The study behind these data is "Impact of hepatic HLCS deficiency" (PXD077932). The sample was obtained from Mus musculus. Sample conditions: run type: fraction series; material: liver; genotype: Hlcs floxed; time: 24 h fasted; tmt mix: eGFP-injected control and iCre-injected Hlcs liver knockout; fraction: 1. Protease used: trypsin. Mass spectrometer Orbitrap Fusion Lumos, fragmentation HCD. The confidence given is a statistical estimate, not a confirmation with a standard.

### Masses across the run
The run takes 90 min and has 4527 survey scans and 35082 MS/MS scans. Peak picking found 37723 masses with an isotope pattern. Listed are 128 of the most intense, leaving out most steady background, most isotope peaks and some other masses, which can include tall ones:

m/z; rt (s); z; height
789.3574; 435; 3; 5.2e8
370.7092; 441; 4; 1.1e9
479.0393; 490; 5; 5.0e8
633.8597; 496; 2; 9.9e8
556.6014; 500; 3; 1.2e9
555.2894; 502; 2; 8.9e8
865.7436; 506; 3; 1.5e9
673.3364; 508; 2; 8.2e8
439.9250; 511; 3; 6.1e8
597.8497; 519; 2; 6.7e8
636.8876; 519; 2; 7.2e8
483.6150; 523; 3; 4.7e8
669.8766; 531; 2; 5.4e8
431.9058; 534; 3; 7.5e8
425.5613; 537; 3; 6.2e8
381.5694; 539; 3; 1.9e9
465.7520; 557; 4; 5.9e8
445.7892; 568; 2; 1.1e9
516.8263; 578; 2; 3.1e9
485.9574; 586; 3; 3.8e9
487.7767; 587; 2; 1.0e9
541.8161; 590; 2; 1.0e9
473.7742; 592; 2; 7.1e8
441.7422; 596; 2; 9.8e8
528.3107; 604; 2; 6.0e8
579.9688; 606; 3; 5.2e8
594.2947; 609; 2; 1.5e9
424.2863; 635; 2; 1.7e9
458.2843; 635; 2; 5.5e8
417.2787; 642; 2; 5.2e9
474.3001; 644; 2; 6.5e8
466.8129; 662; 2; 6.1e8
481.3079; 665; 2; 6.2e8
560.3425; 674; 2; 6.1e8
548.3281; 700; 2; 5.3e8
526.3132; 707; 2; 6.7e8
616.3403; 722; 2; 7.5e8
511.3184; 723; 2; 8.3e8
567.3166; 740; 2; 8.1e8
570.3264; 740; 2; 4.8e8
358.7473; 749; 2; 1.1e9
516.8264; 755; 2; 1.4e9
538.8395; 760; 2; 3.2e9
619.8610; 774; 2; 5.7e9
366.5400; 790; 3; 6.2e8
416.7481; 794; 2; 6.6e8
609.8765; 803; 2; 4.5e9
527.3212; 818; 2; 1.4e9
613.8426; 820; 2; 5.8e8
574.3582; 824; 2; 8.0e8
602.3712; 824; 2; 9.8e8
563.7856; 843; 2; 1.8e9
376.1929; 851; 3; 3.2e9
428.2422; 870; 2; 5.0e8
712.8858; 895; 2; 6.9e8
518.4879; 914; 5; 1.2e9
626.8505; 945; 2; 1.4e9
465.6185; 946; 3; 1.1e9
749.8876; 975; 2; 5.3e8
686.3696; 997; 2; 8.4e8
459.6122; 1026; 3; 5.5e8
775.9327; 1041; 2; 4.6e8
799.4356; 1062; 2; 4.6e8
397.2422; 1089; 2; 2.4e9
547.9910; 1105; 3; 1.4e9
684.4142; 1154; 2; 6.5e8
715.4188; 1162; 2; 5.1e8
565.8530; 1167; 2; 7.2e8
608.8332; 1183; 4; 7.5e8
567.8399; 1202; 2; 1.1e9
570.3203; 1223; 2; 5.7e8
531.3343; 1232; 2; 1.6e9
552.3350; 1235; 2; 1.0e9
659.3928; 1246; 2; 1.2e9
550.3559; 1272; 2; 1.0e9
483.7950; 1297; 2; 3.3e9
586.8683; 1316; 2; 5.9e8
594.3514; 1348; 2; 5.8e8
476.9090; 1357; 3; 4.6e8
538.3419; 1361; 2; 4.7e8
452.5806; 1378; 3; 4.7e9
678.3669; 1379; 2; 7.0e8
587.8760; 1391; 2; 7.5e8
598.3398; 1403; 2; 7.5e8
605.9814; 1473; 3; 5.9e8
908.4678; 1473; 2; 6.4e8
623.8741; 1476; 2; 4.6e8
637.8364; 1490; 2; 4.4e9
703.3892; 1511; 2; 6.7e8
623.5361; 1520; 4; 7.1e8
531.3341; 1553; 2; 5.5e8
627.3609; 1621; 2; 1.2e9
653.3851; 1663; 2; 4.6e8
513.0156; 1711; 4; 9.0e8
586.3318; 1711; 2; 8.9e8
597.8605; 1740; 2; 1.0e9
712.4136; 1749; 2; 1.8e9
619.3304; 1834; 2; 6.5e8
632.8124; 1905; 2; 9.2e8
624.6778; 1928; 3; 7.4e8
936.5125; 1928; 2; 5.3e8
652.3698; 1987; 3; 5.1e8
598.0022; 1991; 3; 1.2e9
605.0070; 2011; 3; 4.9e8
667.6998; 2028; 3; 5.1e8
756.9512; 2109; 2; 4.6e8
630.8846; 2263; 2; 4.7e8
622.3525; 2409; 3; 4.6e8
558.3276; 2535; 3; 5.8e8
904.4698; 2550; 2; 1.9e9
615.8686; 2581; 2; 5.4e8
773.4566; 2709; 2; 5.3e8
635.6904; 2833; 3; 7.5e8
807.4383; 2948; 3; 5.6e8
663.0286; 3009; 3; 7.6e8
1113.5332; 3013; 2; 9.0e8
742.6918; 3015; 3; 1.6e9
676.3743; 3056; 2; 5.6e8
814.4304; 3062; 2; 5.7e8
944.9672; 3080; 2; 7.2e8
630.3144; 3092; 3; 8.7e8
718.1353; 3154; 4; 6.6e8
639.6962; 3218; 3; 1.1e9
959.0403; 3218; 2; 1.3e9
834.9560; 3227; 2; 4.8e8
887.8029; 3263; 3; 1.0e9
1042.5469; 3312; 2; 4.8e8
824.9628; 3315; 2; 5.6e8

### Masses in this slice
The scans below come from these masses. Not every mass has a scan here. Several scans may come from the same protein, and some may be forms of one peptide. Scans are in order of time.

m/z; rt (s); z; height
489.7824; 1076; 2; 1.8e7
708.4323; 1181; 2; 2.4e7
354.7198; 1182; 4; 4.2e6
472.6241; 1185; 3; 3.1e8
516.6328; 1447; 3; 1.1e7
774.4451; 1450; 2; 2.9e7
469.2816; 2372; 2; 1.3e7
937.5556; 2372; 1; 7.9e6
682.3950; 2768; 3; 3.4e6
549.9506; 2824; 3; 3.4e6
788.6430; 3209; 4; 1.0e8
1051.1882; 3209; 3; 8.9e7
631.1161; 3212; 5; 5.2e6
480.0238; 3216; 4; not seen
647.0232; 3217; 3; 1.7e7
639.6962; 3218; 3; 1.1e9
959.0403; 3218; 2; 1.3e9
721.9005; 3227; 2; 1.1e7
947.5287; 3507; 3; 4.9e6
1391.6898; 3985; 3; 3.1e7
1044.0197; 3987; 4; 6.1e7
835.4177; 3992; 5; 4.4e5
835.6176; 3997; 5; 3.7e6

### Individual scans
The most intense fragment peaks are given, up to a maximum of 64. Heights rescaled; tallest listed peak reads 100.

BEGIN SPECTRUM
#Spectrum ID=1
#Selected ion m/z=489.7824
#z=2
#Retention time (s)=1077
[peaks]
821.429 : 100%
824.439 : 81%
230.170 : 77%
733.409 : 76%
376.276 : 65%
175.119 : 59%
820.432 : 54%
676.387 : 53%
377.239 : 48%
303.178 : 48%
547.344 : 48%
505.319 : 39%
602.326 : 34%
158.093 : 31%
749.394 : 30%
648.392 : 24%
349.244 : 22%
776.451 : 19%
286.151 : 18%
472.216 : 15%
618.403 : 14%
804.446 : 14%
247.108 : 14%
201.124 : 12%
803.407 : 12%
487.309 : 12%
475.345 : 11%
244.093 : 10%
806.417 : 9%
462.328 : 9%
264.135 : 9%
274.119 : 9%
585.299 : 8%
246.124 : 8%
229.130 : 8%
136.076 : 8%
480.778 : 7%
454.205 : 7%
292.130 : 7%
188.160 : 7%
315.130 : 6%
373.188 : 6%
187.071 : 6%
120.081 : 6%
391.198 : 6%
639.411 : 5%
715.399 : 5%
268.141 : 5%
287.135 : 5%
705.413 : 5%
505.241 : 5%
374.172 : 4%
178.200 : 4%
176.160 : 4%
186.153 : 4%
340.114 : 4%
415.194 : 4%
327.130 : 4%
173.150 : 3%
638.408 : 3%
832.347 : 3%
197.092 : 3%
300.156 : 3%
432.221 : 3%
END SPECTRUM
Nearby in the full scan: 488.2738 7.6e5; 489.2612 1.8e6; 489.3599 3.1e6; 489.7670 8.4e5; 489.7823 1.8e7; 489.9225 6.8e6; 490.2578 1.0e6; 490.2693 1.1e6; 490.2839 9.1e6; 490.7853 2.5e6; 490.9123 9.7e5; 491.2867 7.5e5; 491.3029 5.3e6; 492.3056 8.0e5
Annotation: 175.12 = y1 | 303.18 = y3 | 432.22 = y4 | 602.33 = y6 | 377.24 = b1 | 547.34 = b3 | 676.39 = b4 | 733.41 = b5 | 804.45 = b6 | 158.09 = y1-NH3 | 229.13 = y2-NH3 | 286.15 = y3-NH3 | 415.19 = y4-NH3 | 472.22 = y5-NH3 | 585.30 = y6-NH3 | 715.40 = b5-H2O | 349.24 = a1 | 462.33 = a2 | 648.39 = a4 | 705.41 = a5 | 776.45 = a6 | 480.78 = precursor-H2O^2+ | 187.07 = int. GE | 244.09 = int. GEG | 300.16 = int. IGE | 315.13 = int. GEGA | 120.08 = imm(F) | 230.17 = tag ion
Best hit: [TMT6plex]-FIGEGAR (95%)
Source protein: 26S proteasome regulatory subunit 8 (Psmc5, P62196)

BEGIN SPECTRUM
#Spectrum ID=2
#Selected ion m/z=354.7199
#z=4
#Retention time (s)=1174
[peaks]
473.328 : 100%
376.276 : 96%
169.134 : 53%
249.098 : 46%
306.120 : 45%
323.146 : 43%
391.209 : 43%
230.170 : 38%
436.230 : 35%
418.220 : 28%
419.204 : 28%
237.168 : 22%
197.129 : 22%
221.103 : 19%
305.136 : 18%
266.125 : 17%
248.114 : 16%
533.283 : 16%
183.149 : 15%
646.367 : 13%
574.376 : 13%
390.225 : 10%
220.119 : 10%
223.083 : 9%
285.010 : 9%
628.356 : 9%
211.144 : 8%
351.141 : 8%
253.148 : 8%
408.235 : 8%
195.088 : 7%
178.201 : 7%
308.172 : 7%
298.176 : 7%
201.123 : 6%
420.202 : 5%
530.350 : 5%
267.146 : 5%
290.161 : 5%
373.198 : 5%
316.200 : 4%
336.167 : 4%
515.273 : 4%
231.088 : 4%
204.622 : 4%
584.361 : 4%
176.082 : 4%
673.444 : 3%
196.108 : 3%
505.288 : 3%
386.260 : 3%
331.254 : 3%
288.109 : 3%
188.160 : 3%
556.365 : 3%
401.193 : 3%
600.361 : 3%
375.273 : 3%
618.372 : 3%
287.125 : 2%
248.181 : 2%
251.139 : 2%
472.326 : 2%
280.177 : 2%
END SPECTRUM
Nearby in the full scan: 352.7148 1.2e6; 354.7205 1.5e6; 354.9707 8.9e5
Annotation: 376.28 = y1 | 473.33 = y2 | 237.17 = y2^2+ | 574.38 = y3 | 673.44 = y4 | 266.13 = b2 | 323.15 = b3 | 436.23 = b4 | 533.28 = b5 | 267.15 = b5^2+ | 646.37 = b6 | 556.37 = y3-H2O | 248.11 = b2-H2O | 249.10 = b2-NH3 | 305.14 = b3-H2O | 306.12 = b3-NH3 | 418.22 = b4-H2O | 419.20 = b4-NH3 | 515.27 = b5-H2O | 628.36 = b6-H2O | 408.24 = a4 | 505.29 = a5 | 618.37 = a6 | 169.13 = int. PV-CO | 183.15 = int. IP-CO | 195.09 = int. HG | 197.13 = int. PV | 201.12 = int. VT | 211.14 = int. IP | 298.18 = int. PVT | 308.17 = int. HGI | 230.17 = tag ion
Best hit: QHGIPIPVTPK[TMT6plex] (99%)
Source protein: Argininosuccinate synthase (Ass1, P16460)

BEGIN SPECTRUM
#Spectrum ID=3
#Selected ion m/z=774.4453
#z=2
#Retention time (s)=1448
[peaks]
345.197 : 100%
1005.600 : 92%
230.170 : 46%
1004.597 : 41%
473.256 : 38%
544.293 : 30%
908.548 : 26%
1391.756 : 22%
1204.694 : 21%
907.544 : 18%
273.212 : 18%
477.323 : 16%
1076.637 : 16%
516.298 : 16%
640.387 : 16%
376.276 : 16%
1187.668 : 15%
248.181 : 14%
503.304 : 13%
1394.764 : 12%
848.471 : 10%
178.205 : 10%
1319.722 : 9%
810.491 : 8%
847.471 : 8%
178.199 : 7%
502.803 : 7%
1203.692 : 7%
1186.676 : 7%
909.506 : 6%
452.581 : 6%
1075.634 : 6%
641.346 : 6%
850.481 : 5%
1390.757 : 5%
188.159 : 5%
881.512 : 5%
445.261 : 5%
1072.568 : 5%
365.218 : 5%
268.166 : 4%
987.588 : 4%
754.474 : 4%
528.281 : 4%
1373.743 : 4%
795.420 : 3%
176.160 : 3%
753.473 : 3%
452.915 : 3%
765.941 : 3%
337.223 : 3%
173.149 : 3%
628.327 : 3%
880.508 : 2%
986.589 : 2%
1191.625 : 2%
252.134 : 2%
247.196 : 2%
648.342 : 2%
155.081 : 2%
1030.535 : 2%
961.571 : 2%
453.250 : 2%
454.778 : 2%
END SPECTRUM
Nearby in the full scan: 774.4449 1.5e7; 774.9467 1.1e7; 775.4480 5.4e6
Annotation: 376.28 = y1 | 477.32 = y2 | 640.39 = y3 | 753.47 = y4 | 810.49 = y5 | 907.54 = y6 | 1004.60 = y7 | 502.80 = y7^2+ | 1075.63 = y8 | 1203.69 = y9 | 345.20 = b1 | 473.26 = b2 | 544.29 = b3 | 641.35 = b4 | 795.42 = b6 | 986.59 = y7-H2O | 1186.68 = y9-NH3 | 445.26 = a2 | 516.30 = a3 | 155.08 = int. PG | 252.13 = int. PPG | 268.17 = int. PGL | 365.22 = int. PPGL | 528.28 = int. PPGLY | 230.17 = tag ion
Best hit: [TMT6plex]-N[Deamidated]QAPPGLYTK[TMT6plex] (99%)
Source protein: Argininosuccinate synthase (Ass1, P16460)

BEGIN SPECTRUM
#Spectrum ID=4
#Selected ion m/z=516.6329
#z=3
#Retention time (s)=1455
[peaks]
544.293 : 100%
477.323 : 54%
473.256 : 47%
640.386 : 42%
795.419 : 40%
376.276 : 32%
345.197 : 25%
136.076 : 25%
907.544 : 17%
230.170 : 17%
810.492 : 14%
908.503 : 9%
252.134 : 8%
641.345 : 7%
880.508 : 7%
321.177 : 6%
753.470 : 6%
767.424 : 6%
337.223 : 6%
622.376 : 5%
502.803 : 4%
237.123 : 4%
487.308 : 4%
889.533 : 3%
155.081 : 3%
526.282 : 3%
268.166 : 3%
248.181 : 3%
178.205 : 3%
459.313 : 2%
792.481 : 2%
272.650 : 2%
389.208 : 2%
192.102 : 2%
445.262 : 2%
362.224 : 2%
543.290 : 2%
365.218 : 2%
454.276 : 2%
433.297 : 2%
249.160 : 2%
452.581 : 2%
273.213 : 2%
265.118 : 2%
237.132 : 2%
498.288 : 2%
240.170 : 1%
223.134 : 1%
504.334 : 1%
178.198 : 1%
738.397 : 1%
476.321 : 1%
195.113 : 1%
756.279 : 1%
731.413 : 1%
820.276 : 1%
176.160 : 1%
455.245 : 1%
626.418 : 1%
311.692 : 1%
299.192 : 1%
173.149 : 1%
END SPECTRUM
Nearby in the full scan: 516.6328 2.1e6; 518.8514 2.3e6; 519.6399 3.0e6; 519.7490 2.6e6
The same neutral mass as scan 3, at another charge and at about the same time. Recurring here: scan 3's b6, y1, y2, y3, y4, y5, y6 and y7^2+.
Annotation: 376.28 = y1 | 477.32 = y2 | 640.39 = y3 | 753.47 = y4 | 810.49 = y5 | 907.54 = y6 | 454.28 = y6^2+ | 502.80 = y7^2+ | 345.20 = b1 | 473.26 = b2 | 544.29 = b3 | 641.35 = b4 | 738.40 = b5 | 795.42 = b6 | 908.50 = b7 | 459.31 = y2-H2O | 622.38 = y3-H2O | 311.69 = y3-H2O^2+ | 792.48 = y5-H2O | 889.53 = y6-H2O | 455.25 = b2-H2O | 526.28 = b3-H2O | 445.26 = a2 | 767.42 = a6 | 880.51 = a7 | 155.08 = int. PG | 195.11 = int. PP | 237.12 = int. YT-CO | 252.13 = int. PPG | 265.12 = int. YT | 268.17 = int. PGL | 365.22 = int. PPGL | 136.08 = imm(Y) | 230.17 = tag ion
Best hit: [TMT6plex]-N[Deamidated]QAPPGLYTK[TMT6plex] (99%)
Source protein: Argininosuccinate synthase (Ass1, P16460)

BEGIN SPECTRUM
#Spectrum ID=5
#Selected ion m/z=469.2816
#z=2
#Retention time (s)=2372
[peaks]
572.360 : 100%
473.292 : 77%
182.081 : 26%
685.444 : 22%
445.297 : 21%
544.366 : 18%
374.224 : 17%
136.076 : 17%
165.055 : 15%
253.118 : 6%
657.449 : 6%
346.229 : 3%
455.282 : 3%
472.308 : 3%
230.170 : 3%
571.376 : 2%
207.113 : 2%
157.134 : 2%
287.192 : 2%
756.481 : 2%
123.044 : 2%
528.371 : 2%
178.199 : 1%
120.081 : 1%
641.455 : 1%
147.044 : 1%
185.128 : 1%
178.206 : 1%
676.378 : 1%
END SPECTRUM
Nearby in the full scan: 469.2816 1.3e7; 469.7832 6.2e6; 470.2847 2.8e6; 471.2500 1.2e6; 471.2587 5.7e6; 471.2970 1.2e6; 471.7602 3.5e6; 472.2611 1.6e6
Annotation: 182.08 = y1 | 253.12 = y2 | 287.19 = b1 | 374.22 = b2 | 473.29 = b3 | 572.36 = b4 | 685.44 = b5 | 756.48 = b6 | 455.28 = b3-H2O | 346.23 = a2 | 445.30 = a3 | 544.37 = a4 | 657.45 = a5 | 157.13 = int. LA-CO | 185.13 = int. LA | 136.08 = imm(Y) | 230.17 = tag ion
Best hit: [TMT6plex]-GSVVLAY (99%)
Source protein: Argininosuccinate synthase (Ass1, P16460)

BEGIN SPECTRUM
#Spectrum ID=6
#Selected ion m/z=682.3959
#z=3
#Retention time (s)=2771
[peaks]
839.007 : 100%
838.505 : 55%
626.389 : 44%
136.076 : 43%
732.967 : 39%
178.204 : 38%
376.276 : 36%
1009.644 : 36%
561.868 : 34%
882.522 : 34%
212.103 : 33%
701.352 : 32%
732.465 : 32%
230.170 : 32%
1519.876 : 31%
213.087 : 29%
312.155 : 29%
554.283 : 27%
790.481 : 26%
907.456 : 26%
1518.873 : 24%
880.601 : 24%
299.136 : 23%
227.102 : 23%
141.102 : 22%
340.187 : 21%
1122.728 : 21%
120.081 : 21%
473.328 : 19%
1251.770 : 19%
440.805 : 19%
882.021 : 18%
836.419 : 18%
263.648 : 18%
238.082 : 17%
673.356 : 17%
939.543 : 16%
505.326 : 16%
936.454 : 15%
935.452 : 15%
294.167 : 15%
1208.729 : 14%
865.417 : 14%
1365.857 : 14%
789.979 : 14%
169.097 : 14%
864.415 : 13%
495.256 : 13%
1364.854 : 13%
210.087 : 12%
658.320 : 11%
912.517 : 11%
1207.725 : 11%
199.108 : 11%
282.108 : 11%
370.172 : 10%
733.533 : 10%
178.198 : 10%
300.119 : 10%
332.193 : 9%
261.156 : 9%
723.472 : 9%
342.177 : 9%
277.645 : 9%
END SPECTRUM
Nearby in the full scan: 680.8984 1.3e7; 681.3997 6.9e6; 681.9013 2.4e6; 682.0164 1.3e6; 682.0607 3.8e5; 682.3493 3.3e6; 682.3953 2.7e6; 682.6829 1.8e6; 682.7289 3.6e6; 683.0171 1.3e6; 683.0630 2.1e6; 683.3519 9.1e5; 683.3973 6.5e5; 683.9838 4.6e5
Annotation: 376.28 = y1 | 733.53 = y2 | 880.60 = y3 | 440.81 = y3^2+ | 1009.64 = y4 | 505.33 = y4^2+ | 1122.73 = y5 | 561.87 = y5^2+ | 1251.77 = y6 | 626.39 = y6^2+ | 1364.85 = y7 | 732.47 = y8^2+ | 789.98 = y9^2+ | 838.51 = y10^2+ | 882.02 = y11^2+ | 169.10 = b2 | 370.17 = b4 | 141.10 = a2 | 342.18 = a4 | 282.11 = int. SPD-H2O | 299.14 = int. PNS | 300.12 = int. SPD | 312.16 = int. PDV | 554.28 = int. PDVLE | 120.08 = imm(F) | 230.17 = tag ion | 732.97 = y8^2+ isotope | 790.48 = y9^2+ isotope | 839.01 = y10^2+ isotope | 882.52 = y11^2+ isotope | 1365.86 = y7 isotope
Best hit: APNSPDVLEIEFK[TMT6plex]K[TMT6plex] (99%)
Source protein: Argininosuccinate synthase (Ass1, P16460)

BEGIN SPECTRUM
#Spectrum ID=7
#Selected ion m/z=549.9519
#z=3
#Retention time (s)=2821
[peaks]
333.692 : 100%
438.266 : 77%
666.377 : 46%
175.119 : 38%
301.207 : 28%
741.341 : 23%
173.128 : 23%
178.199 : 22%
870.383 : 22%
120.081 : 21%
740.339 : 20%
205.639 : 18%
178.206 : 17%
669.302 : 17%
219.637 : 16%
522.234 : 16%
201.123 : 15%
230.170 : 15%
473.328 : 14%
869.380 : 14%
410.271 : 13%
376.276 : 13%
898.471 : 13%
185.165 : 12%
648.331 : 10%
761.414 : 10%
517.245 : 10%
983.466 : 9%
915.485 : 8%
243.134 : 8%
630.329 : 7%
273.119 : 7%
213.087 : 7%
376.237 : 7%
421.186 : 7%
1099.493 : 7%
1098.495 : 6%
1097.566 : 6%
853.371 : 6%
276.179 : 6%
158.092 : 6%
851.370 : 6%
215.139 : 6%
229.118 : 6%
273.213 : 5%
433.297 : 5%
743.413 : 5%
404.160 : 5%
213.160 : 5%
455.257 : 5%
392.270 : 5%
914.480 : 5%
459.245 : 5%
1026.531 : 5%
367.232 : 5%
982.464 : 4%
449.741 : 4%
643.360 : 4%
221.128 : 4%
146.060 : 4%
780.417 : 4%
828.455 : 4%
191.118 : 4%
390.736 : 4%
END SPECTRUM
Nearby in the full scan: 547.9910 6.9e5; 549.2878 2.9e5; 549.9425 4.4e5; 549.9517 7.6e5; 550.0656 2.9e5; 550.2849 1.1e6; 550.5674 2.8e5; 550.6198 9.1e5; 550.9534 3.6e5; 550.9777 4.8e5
Annotation: 175.12 = y1 | 421.19 = y3 | 522.23 = y4 | 669.30 = y5 | 740.34 = y6 | 869.38 = y7 | 982.46 = y8 | 301.21 = b1 | 438.27 = b2 | 219.64 = b2^2+ | 276.18 = b3^2+ | 666.38 = b4 | 333.69 = b4^2+ | 158.09 = y1-NH3 | 273.12 = y2-NH3 | 404.16 = y3-NH3 | 851.37 = y7-H2O | 273.21 = a1 | 410.27 = a2 | 201.12 = int. LD-CO | 215.14 = int. IE-CO | 229.12 = int. LD | 243.13 = int. IE | 120.08 = imm(F) | 230.17 = tag ion
Best hit: [TMT6plex]-AHLDIEAFTMDR (99%)
Source protein: Argininosuccinate synthase (Ass1, P16460)

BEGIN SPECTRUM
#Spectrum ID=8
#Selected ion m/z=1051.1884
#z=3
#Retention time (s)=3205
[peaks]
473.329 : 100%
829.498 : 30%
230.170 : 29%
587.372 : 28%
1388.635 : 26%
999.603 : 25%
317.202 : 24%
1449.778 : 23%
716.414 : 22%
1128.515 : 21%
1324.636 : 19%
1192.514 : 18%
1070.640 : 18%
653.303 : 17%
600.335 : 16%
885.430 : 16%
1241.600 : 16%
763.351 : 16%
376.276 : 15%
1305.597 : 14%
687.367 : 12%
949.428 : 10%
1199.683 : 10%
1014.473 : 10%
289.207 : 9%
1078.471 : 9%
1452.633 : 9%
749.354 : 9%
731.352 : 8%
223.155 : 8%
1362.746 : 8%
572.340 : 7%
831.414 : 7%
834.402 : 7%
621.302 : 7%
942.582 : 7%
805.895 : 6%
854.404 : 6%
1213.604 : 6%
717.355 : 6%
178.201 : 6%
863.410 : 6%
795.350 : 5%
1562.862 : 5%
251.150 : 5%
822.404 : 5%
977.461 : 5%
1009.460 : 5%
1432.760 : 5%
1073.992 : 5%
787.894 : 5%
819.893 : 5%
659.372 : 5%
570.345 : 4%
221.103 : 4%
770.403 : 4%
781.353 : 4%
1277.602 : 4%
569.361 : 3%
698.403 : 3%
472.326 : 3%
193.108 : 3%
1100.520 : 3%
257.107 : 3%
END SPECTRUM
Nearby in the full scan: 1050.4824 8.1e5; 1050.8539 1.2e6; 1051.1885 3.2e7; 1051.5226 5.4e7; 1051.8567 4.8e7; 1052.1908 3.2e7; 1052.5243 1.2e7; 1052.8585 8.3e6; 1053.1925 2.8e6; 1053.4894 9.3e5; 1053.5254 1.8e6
Annotation: 376.28 = y1 | 473.33 = y2 | 587.37 = y3 | 716.41 = y4 | 829.50 = y5 | 942.58 = y6 | 999.60 = y7 | 1070.64 = y8 | 1199.68 = y9 | 1362.75 = y10 | 1449.78 = y11 | 1562.86 = y12 | 317.20 = b1 | 600.34 = b3 | 687.37 = b4 | 834.40 = b5 | 949.43 = b6 | 1078.47 = b7 | 1192.51 = b8 | 1305.60 = b9 | 1452.63 = b10 | 795.35 = b11^2+ | 1388.64 = b22^2+ | 569.36 = y3-H2O | 570.35 = y3-NH3 | 698.40 = y4-H2O | 1432.76 = y11-NH3 | 770.40 = b5-CH4SO | 885.43 = b6-CH4SO | 1014.47 = b7-CH4SO | 1128.52 = b8-CH4SO | 1241.60 = b9-CH4SO | 289.21 = a1 | 572.34 = a3 | 659.37 = a4 | 1277.60 = a9 | 223.16 = int. HI-CO | 251.15 = int. HI | 230.17 = tag ion
Best hit: [TMT6plex]-SPWSM[Oxidation]DENLM[Oxidation]HISYEAGILENPK[TMT6plex] (99%)
Source protein: Argininosuccinate synthase (Ass1, P16460)

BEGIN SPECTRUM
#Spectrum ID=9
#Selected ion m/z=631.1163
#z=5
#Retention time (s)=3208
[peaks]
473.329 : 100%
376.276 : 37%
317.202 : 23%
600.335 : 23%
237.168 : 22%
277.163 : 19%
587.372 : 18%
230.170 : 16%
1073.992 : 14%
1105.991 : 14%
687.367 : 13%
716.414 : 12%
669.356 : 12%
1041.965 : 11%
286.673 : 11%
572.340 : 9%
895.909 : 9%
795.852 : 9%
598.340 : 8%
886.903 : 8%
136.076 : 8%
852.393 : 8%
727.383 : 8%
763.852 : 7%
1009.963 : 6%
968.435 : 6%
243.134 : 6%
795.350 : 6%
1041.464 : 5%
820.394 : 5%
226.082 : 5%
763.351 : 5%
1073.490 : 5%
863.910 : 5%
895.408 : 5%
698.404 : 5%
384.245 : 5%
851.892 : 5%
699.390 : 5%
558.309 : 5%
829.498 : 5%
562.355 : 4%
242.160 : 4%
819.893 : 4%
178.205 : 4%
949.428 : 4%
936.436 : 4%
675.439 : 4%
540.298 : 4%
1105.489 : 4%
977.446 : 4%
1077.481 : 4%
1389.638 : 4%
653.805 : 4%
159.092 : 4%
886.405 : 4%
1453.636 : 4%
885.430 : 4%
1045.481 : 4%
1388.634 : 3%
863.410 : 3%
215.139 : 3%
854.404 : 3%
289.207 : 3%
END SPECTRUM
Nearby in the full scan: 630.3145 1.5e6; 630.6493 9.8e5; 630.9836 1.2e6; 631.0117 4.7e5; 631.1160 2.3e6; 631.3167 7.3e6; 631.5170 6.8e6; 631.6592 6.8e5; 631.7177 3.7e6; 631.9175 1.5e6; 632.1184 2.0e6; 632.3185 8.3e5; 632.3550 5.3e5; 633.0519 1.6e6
The same neutral mass as scan 8, at another charge and at about the same time. Shared peaks include that scan's b6, b11^2+, b22^2+, y1, y2, y3, y4 and y5.
Annotation: 376.28 = y1 | 473.33 = y2 | 237.17 = y2^2+ | 587.37 = y3 | 716.41 = y4 | 829.50 = y5 | 317.20 = b1 | 600.34 = b3 | 687.37 = b4 | 949.43 = b6 | 795.35 = b11^2+ | 851.89 = b12^2+ | 895.41 = b13^2+ | 1041.46 = b15^2+ | 1105.49 = b17^2+ | 1388.63 = b22^2+ | 698.40 = y4-H2O | 699.39 = y4-NH3 | 669.36 = b4-H2O | 885.43 = b6-CH4SO | 886.41 = b13-H2O^2+ | 886.90 = b13-NH3^2+ | 968.44 = b14-NH3^2+ | 289.21 = a1 | 572.34 = a3 | 215.14 = int. LE-CO | 243.13 = int. LE | 136.08 = imm(Y) | 159.09 = imm(W) | 230.17 = tag ion | 795.85 = b11^2+ isotope | 852.39 = b12^2+ isotope | 895.91 = b13^2+ isotope | 1041.97 = b15^2+ isotope
Best hit: [TMT6plex]-SPWSM[Oxidation]DENLM[Oxidation]HISYEAGILENPK[TMT6plex] (99%)
Source protein: Argininosuccinate synthase (Ass1, P16460)

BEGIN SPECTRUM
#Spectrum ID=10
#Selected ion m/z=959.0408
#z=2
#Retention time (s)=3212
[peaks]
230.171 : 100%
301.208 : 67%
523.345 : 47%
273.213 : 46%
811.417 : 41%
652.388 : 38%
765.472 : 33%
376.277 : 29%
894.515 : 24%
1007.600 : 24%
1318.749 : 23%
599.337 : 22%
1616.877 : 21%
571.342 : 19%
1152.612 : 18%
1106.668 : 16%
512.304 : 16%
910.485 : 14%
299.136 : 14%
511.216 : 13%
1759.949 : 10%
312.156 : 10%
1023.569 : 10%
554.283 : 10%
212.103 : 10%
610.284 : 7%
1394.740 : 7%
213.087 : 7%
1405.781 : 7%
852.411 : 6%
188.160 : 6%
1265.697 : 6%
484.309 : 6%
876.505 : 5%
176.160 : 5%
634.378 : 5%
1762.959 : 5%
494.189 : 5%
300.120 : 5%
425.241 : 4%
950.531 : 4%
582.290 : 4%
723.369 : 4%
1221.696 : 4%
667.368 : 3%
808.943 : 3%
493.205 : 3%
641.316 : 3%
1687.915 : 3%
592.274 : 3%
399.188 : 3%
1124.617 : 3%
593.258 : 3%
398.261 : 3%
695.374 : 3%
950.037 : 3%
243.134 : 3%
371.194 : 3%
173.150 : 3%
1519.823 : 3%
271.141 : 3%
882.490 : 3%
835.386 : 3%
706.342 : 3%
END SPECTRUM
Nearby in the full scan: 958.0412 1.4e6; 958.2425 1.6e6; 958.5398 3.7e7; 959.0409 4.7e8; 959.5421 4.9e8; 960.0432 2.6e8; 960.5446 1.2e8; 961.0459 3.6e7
Annotation: 376.28 = y1 | 523.35 = y2 | 652.39 = y3 | 765.47 = y4 | 894.52 = y5 | 1007.60 = y6 | 1106.67 = y7 | 1221.70 = y8 | 1318.75 = y9 | 1405.78 = y10 | 1519.82 = y11 | 1616.88 = y12 | 808.94 = y12^2+ | 301.21 = b1 | 398.26 = b2 | 512.30 = b3 | 599.34 = b4 | 811.42 = b6 | 910.49 = b7 | 1023.57 = b8 | 1152.61 = b9 | 1265.70 = b10 | 1394.74 = b11 | 634.38 = y3-H2O | 876.51 = y5-H2O | 273.21 = a1 | 484.31 = a3 | 571.34 = a4 | 882.49 = a7 | 1124.62 = a9 | 950.04 = precursor-H2O^2+ | 950.53 = precursor-NH3^2+ | 212.10 = int. PN | 213.09 = int. PD | 243.13 = int. LE | 299.14 = int. PNS | 300.12 = int. SPD | 312.16 = int. PDV | 399.19 = int. SPDV | 425.24 = int. PDVL | 511.22 = int. PNSPD | 554.28 = int. PDVLE | 610.28 = int. PNSPDV | 667.37 = int. PDVLEI | 230.17 = tag ion
Best hit: [TMT6plex]-APNSPDVLEIEFK[TMT6plex] (99%)
Source protein: Argininosuccinate synthase (Ass1, P16460)

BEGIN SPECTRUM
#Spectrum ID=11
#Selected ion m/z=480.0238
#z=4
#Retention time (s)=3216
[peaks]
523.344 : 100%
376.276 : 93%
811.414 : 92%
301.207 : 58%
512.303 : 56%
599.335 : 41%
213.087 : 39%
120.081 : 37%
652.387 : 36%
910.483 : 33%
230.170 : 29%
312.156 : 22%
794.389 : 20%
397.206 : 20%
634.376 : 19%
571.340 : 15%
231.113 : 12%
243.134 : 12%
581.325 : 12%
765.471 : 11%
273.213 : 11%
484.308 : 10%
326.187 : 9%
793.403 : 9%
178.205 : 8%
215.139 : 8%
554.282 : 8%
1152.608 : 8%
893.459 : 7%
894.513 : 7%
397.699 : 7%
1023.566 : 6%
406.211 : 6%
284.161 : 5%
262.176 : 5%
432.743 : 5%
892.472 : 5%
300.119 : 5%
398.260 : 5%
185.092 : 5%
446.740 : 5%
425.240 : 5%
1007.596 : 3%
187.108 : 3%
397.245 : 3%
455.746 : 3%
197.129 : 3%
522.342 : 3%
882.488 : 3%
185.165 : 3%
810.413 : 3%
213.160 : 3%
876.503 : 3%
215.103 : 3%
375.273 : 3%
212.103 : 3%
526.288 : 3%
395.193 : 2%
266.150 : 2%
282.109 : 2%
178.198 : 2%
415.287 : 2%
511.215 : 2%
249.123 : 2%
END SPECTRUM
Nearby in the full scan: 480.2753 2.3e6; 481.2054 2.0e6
Same neutral mass as scan 10, at another charge and at about the same time. Shared peaks include scan 10's b8, b9, y1, y2, y3, y4, y5 and y6.
Annotation: 376.28 = y1 | 523.34 = y2 | 262.18 = y2^2+ | 652.39 = y3 | 765.47 = y4 | 894.51 = y5 | 1007.60 = y6 | 301.21 = b1 | 398.26 = b2 | 512.30 = b3 | 599.34 = b4 | 811.41 = b6 | 910.48 = b7 | 1023.57 = b8 | 1152.61 = b9 | 634.38 = y3-H2O | 876.50 = y5-H2O | 581.33 = b4-H2O | 793.40 = b6-H2O | 794.39 = b6-NH3 | 892.47 = b7-H2O | 893.46 = b7-NH3 | 273.21 = a1 | 484.31 = a3 | 571.34 = a4 | 882.49 = a7 | 185.09 = int. SP | 185.17 = int. VL-CO | 187.11 = int. DV-CO | 212.10 = int. PN | 213.09 = int. PD | 213.16 = int. VL | 215.10 = int. DV | 215.14 = int. LE-CO | 243.13 = int. LE | 282.11 = int. SPD-H2O | 300.12 = int. SPD | 312.16 = int. PDV | 425.24 = int. PDVL | 511.22 = int. PNSPD | 554.28 = int. PDVLE | 120.08 = imm(F) | 230.17 = tag ion
Best hit: [TMT6plex]-APNSPDVLEIEFK[TMT6plex] (99%)
Source protein: Argininosuccinate synthase (Ass1, P16460)

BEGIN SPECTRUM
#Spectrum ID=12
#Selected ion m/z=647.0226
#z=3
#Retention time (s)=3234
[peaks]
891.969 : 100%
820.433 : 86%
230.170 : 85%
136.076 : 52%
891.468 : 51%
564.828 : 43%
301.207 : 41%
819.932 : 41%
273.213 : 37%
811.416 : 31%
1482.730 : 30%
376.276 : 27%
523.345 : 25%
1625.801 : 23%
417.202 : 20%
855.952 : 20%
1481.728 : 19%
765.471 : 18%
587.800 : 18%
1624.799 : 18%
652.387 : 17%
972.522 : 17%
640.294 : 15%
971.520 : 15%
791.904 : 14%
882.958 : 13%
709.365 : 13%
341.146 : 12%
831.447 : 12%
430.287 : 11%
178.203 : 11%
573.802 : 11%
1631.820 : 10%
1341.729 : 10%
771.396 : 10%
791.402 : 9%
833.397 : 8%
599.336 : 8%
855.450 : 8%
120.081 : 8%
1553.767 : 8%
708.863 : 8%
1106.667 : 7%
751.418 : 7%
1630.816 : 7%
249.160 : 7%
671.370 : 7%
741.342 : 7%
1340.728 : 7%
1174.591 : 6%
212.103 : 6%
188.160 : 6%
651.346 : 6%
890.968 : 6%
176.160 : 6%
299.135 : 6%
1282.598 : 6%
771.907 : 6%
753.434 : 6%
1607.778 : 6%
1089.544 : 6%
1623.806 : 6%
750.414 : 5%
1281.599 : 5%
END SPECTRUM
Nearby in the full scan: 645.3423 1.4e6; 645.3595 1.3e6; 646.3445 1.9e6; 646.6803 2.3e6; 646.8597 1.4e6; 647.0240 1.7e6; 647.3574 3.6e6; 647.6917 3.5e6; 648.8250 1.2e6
Compared with scan 10, the neutral mass is about 21.98 Da heavier. Recurring here: that scan's b1, b4, b6, y1, y2, y3 and y4. Moved by the same mass, divided by the ion's charge: scan 10's b9 to 1174.59, y9 to 1340.73, y12^2+ to 819.93.
Annotation: 376.28 = y1 | 523.35 = y2 | 652.39 = y3 | 765.47 = y4 | 564.83 = y7^2+ | 1340.73 = y9 | 819.93 = y12^2+ | 301.21 = b1 | 599.34 = b4 | 811.42 = b6 | 1174.59 = b9 | 273.21 = a1 | 299.14 = int. PNS | 120.08 = imm(F) | 230.17 = tag ion | 1341.73 = y9 isotope
Best hit: [TMT6plex]-APNSPDVLEIEFK[TMT6plex] + a sodium ion in place of a proton (+21.982 Da) (site open) (90%)
Source protein: Argininosuccinate synthase (Ass1, P16460)

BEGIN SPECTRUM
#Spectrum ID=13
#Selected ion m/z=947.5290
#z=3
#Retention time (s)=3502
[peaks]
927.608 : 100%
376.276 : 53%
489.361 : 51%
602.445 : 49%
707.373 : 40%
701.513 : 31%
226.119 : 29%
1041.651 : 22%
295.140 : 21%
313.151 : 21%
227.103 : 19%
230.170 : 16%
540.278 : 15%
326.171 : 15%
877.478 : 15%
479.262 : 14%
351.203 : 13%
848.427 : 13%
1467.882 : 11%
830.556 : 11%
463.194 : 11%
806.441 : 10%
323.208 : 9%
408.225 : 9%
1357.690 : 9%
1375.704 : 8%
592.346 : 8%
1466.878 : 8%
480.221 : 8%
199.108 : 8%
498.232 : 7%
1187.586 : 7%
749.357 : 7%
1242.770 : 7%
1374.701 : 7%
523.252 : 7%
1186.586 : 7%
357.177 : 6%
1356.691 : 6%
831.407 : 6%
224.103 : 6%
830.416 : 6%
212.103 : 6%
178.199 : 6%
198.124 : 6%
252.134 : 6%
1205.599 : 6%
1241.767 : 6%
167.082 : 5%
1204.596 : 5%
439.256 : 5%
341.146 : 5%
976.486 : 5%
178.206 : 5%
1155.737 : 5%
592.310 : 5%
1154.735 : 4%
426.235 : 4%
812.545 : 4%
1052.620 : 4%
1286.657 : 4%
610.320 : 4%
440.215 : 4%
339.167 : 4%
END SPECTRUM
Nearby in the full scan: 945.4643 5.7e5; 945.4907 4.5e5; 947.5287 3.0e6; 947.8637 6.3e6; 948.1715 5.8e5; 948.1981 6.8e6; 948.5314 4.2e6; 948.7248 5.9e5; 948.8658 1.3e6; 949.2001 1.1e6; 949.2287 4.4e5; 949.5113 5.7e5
Annotation: 376.28 = y1 | 489.36 = y2 | 602.45 = y3 | 701.51 = y4 | 830.56 = y5 | 927.61 = y6 | 1041.65 = y7 | 1154.74 = y8 | 1241.77 = y9 | 1466.88 = y11 | 498.23 = b5 | 749.36 = b8 | 848.43 = b9 | 976.49 = b10 | 1204.60 = b12 | 1374.70 = b14 | 812.55 = y5-H2O | 480.22 = b5-H2O | 830.42 = b9-H2O | 831.41 = b9-NH3 | 1186.59 = b12-H2O | 1356.69 = b14-H2O | 198.12 = int. PQ-CO | 199.11 = int. PE-CO | 212.10 = int. NP | 226.12 = int. PQ | 227.10 = int. PE | 252.13 = int. PPG | 295.14 = int. PQS-H2O | 313.15 = int. PQS | 326.17 = int. PEV | 339.17 = int. GPSP | 341.15 = int. NPE | 351.20 = int. PPGV | 357.18 = int. QLD | 426.24 = int. PQSL | 439.26 = int. PEVL | 440.22 = int. NPEV | 479.26 = int. PPGVQ | 540.28 = int. PQSLN | 592.35 = int. PPGVQL | 610.32 = int. PGVQLD | 230.17 = tag ion | 1155.74 = y8 isotope | 1187.59 = b12-H2O isotope | 1205.60 = b12 isotope | 1242.77 = y9 isotope | 1357.69 = b14-H2O isotope | 1375.70 = b14 isotope | 1467.88 = y11 isotope
Best hit: QQGPSPPGVQLDVAPQSLNPEVLLK[TMT6plex] (99%)
Source protein: Bcl-2-like protein 13 (Bcl2l13, P59017)

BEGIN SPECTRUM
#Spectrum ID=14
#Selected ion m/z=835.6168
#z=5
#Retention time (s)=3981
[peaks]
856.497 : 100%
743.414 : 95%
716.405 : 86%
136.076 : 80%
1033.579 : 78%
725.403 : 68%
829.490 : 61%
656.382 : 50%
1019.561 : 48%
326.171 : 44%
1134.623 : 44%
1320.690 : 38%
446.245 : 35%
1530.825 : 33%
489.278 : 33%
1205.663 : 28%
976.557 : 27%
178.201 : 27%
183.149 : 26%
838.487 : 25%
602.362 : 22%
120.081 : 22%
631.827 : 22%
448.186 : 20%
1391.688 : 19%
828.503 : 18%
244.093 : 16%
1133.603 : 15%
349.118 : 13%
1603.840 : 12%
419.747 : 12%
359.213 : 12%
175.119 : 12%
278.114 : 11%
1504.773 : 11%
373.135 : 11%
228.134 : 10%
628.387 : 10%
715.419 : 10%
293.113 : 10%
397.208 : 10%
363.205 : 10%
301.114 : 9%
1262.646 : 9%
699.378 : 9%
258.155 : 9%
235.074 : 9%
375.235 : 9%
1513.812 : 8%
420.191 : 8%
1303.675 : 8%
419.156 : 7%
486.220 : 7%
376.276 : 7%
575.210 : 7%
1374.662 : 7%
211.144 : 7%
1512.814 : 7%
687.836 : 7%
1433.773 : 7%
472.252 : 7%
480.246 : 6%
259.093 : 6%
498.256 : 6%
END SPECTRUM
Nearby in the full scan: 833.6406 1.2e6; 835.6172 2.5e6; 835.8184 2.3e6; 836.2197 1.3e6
Annotation: 175.12 = y1 | 375.24 = y3 | 489.28 = y4 | 602.36 = y5 | 716.41 = y6 | 829.49 = y7 | 976.56 = y8 | 1033.58 = y9 | 1134.62 = y10 | 1205.66 = y11 | 1320.69 = y12 | 1433.77 = y13 | 1530.83 = y14 | 359.21 = b1 | 446.25 = b2 | 656.38 = b4 | 743.41 = b5 | 856.50 = b6 | 1019.56 = b7 | 1133.60 = b8 | 1262.65 = b9 | 1391.69 = b10 | 1504.77 = b11 | 1603.84 = b12 | 472.25 = y4-NH3 | 699.38 = y6-NH3 | 1303.68 = y12-NH3 | 1512.81 = y14-H2O | 1513.81 = y14-NH3 | 725.40 = b5-H2O | 838.49 = b6-H2O | 1374.66 = b10-NH3 | 628.39 = a4 | 715.42 = a5 | 828.50 = a6 | 183.15 = int. PL-CO | 211.14 = int. PL | 228.13 = int. VQ | 235.07 = int. SM[Oxidation] | 244.09 = int. NE | 259.09 = int. EE | 278.11 = int. YN | 293.11 = int. YE | 301.11 = int. QGD | 326.17 = int. PID | 349.12 = int. SM[Oxidation]N | 373.14 = int. NEE | 397.21 = int. PIDA | 448.19 = int. VSM[Oxidation]N | 486.22 = int. NEEL | 498.26 = int. PIDAT | 120.08 = imm(F) | 136.08 = imm(Y)
Best hit: [TMT6plex]-ESPLSLYNEELVSM[Oxidation]NVQGDYEPIDATGFININSLR isolated at M+1 (95%)
Source protein: Argininosuccinate synthase (Ass1, P16460)

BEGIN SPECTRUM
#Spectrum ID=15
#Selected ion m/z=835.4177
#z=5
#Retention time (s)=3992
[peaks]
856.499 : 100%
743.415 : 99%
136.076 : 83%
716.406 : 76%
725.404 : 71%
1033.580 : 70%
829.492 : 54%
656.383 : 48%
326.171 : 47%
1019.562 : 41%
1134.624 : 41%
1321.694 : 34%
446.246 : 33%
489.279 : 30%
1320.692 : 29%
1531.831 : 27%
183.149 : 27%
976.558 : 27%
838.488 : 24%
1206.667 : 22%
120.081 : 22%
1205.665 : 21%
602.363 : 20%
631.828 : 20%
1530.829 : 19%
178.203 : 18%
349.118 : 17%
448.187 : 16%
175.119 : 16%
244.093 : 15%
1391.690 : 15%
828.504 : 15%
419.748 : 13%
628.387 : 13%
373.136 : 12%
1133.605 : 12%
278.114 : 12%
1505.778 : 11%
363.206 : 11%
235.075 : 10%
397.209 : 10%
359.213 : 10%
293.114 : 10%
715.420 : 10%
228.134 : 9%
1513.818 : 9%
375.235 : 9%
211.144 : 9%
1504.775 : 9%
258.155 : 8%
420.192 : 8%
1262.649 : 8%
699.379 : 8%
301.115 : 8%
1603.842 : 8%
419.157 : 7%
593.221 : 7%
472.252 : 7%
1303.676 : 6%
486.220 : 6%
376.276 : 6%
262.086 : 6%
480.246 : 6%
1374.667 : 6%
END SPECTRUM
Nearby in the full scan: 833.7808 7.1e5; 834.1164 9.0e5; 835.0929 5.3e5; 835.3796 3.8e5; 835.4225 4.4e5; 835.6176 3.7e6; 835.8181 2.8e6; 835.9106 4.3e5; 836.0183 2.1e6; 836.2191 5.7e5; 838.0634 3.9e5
Annotation: 175.12 = y1 | 375.24 = y3 | 489.28 = y4 | 602.36 = y5 | 716.41 = y6 | 829.49 = y7 | 976.56 = y8 | 1033.58 = y9 | 1134.62 = y10 | 1205.67 = y11 | 1320.69 = y12 | 1530.83 = y14 | 359.21 = b1 | 446.25 = b2 | 656.38 = b4 | 743.42 = b5 | 856.50 = b6 | 1019.56 = b7 | 1133.61 = b8 | 1262.65 = b9 | 1391.69 = b10 | 1504.78 = b11 | 1603.84 = b12 | 472.25 = y4-NH3 | 699.38 = y6-NH3 | 1303.68 = y12-NH3 | 725.40 = b5-H2O | 838.49 = b6-H2O | 1374.67 = b10-NH3 | 628.39 = a4 | 715.42 = a5 | 828.50 = a6 | 183.15 = int. PL-CO | 211.14 = int. PL | 228.13 = int. VQ | 235.08 = int. SM[Oxidation] | 244.09 = int. NE | 262.09 = int. M[Oxidation]N | 278.11 = int. YN | 293.11 = int. YE | 301.12 = int. QGD | 326.17 = int. PID | 349.12 = int. SM[Oxidation]N | 373.14 = int. NEE | 397.21 = int. PIDA | 448.19 = int. VSM[Oxidation]N | 486.22 = int. NEEL | 120.08 = imm(F) | 136.08 = imm(Y) | 1206.67 = y11 isotope | 1321.69 = y12 isotope | 1505.78 = b11 isotope | 1531.83 = y14 isotope
Best hit: [TMT6plex]-ESPLSLYNEELVSM[Oxidation]NVQGDYEPIDATGFININSLR (99%)
Source protein: Argininosuccinate synthase (Ass1, P16460)

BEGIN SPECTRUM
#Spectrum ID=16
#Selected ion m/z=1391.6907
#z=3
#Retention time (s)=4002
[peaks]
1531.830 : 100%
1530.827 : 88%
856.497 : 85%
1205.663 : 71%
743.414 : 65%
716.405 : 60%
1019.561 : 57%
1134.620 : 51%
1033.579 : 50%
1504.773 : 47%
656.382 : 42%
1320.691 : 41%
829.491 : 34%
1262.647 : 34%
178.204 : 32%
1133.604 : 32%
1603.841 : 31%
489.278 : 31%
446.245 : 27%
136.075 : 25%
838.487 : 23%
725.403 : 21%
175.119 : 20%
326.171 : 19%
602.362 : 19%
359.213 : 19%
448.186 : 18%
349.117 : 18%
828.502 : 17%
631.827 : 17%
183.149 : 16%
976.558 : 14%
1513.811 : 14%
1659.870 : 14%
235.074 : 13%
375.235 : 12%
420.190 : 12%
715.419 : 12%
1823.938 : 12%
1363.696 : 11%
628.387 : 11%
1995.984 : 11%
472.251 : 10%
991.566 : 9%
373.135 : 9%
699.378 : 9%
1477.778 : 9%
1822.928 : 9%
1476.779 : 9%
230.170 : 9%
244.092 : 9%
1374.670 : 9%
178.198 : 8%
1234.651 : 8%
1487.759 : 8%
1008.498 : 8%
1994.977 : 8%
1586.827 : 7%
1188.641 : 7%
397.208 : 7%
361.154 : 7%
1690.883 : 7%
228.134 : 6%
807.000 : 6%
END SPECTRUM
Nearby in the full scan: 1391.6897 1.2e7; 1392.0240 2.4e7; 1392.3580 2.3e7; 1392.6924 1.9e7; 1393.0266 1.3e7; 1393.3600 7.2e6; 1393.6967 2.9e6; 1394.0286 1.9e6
Same neutral mass as scan 15, in a different charge state and at about the same time. Recurring here: that scan's y6, y7, y8, y9, y10, y11, y12 and y14.
Annotation: 175.12 = y1 | 375.24 = y3 | 489.28 = y4 | 602.36 = y5 | 716.41 = y6 | 829.49 = y7 | 976.56 = y8 | 1033.58 = y9 | 1134.62 = y10 | 1205.66 = y11 | 1320.69 = y12 | 1530.83 = y14 | 1659.87 = y15 | 1822.93 = y16 | 1994.98 = y18 | 359.21 = b1 | 446.25 = b2 | 656.38 = b4 | 743.41 = b5 | 856.50 = b6 | 1019.56 = b7 | 1133.60 = b8 | 1262.65 = b9 | 1504.77 = b11 | 1603.84 = b12 | 1690.88 = b13 | 472.25 = y4-NH3 | 699.38 = y6-NH3 | 1188.64 = y11-NH3 | 1513.81 = y14-NH3 | 725.40 = b5-H2O | 838.49 = b6-H2O | 1374.67 = b10-NH3 | 1487.76 = b11-NH3 | 1586.83 = b12-NH3 | 628.39 = a4 | 715.42 = a5 | 828.50 = a6 | 991.57 = a7 | 1234.65 = a9 | 1476.78 = a11 | 228.13 = int. VQ | 235.07 = int. SM[Oxidation] | 244.09 = int. NE | 326.17 = int. PID | 349.12 = int. SM[Oxidation]N | 361.15 = int. M[Oxidation]NV | 373.14 = int. NEE | 397.21 = int. PIDA | 448.19 = int. VSM[Oxidation]N | 136.08 = imm(Y) | 230.17 = tag ion | 1477.78 = a11 isotope | 1531.83 = y14 isotope | 1823.94 = y16 isotope | 1995.98 = y18 isotope
Best hit: [TMT6plex]-ESPLSLYNEELVSM[Oxidation]NVQGDYEPIDATGFININSLR (99%)
Source protein: Argininosuccinate synthase (Ass1, P16460)

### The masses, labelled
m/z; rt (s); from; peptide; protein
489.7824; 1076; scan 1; [TMT6plex]-FIGEGAR; Psmc5
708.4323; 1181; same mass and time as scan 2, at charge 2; QHGIPIPVTPK[TMT6plex]; Ass1
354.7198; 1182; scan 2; QHGIPIPVTPK[TMT6plex]; Ass1
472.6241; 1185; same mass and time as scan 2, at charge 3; QHGIPIPVTPK[TMT6plex]; Ass1
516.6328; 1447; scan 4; [TMT6plex]-N[Deamidated]QAPPGLYTK[TMT6plex]; Ass1
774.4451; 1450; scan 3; [TMT6plex]-N[Deamidated]QAPPGLYTK[TMT6plex]; Ass1
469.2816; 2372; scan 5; [TMT6plex]-GSVVLAY; Ass1
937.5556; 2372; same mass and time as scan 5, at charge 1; [TMT6plex]-GSVVLAY; Ass1
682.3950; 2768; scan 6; APNSPDVLEIEFK[TMT6plex]K[TMT6plex]; Ass1
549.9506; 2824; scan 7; [TMT6plex]-AHLDIEAFTMDR; Ass1
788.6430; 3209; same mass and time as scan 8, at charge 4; [TMT6plex]-SPWSM[Oxidation]DENLM[Oxidation]HISYEAGILENPK[TMT6plex]; Ass1
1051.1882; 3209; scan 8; [TMT6plex]-SPWSM[Oxidation]DENLM[Oxidation]HISYEAGILENPK[TMT6plex]; Ass1
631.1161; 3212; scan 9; [TMT6plex]-SPWSM[Oxidation]DENLM[Oxidation]HISYEAGILENPK[TMT6plex]; Ass1
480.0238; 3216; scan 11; [TMT6plex]-APNSPDVLEIEFK[TMT6plex]; Ass1
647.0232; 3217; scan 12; [TMT6plex]-APNSPDVLEIEFK[TMT6plex] plus a sodium ion in place of a proton (+21.982 Da), site not determined; Ass1
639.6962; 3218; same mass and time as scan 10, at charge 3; [TMT6plex]-APNSPDVLEIEFK[TMT6plex]; Ass1
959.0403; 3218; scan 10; [TMT6plex]-APNSPDVLEIEFK[TMT6plex]; Ass1
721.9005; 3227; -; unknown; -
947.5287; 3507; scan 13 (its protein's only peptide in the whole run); QQGPSPPGVQLDVAPQSLNPEVLLK[TMT6plex]; Bcl2l13 (rests on one peptide)
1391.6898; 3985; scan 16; [TMT6plex]-ESPLSLYNEELVSM[Oxidation]NVQGDYEPIDATGFININSLR; Ass1
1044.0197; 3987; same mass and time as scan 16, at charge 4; [TMT6plex]-ESPLSLYNEELVSM[Oxidation]NVQGDYEPIDATGFININSLR; Ass1
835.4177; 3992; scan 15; [TMT6plex]-ESPLSLYNEELVSM[Oxidation]NVQGDYEPIDATGFININSLR; Ass1
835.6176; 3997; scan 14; [TMT6plex]-ESPLSLYNEELVSM[Oxidation]NVQGDYEPIDATGFININSLR isolated at M+1; Ass1

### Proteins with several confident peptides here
- Scans 2, 3, 4, 5, 6, 7, 8, 9, 10, 11, 12, 14, 15 and 16: 8 peptides of Argininosuccinate synthase (Ass1, P16460). These scans cover residues 5-11, 166-209, 216-229, 293-304 and 364-398 of its 412 residues.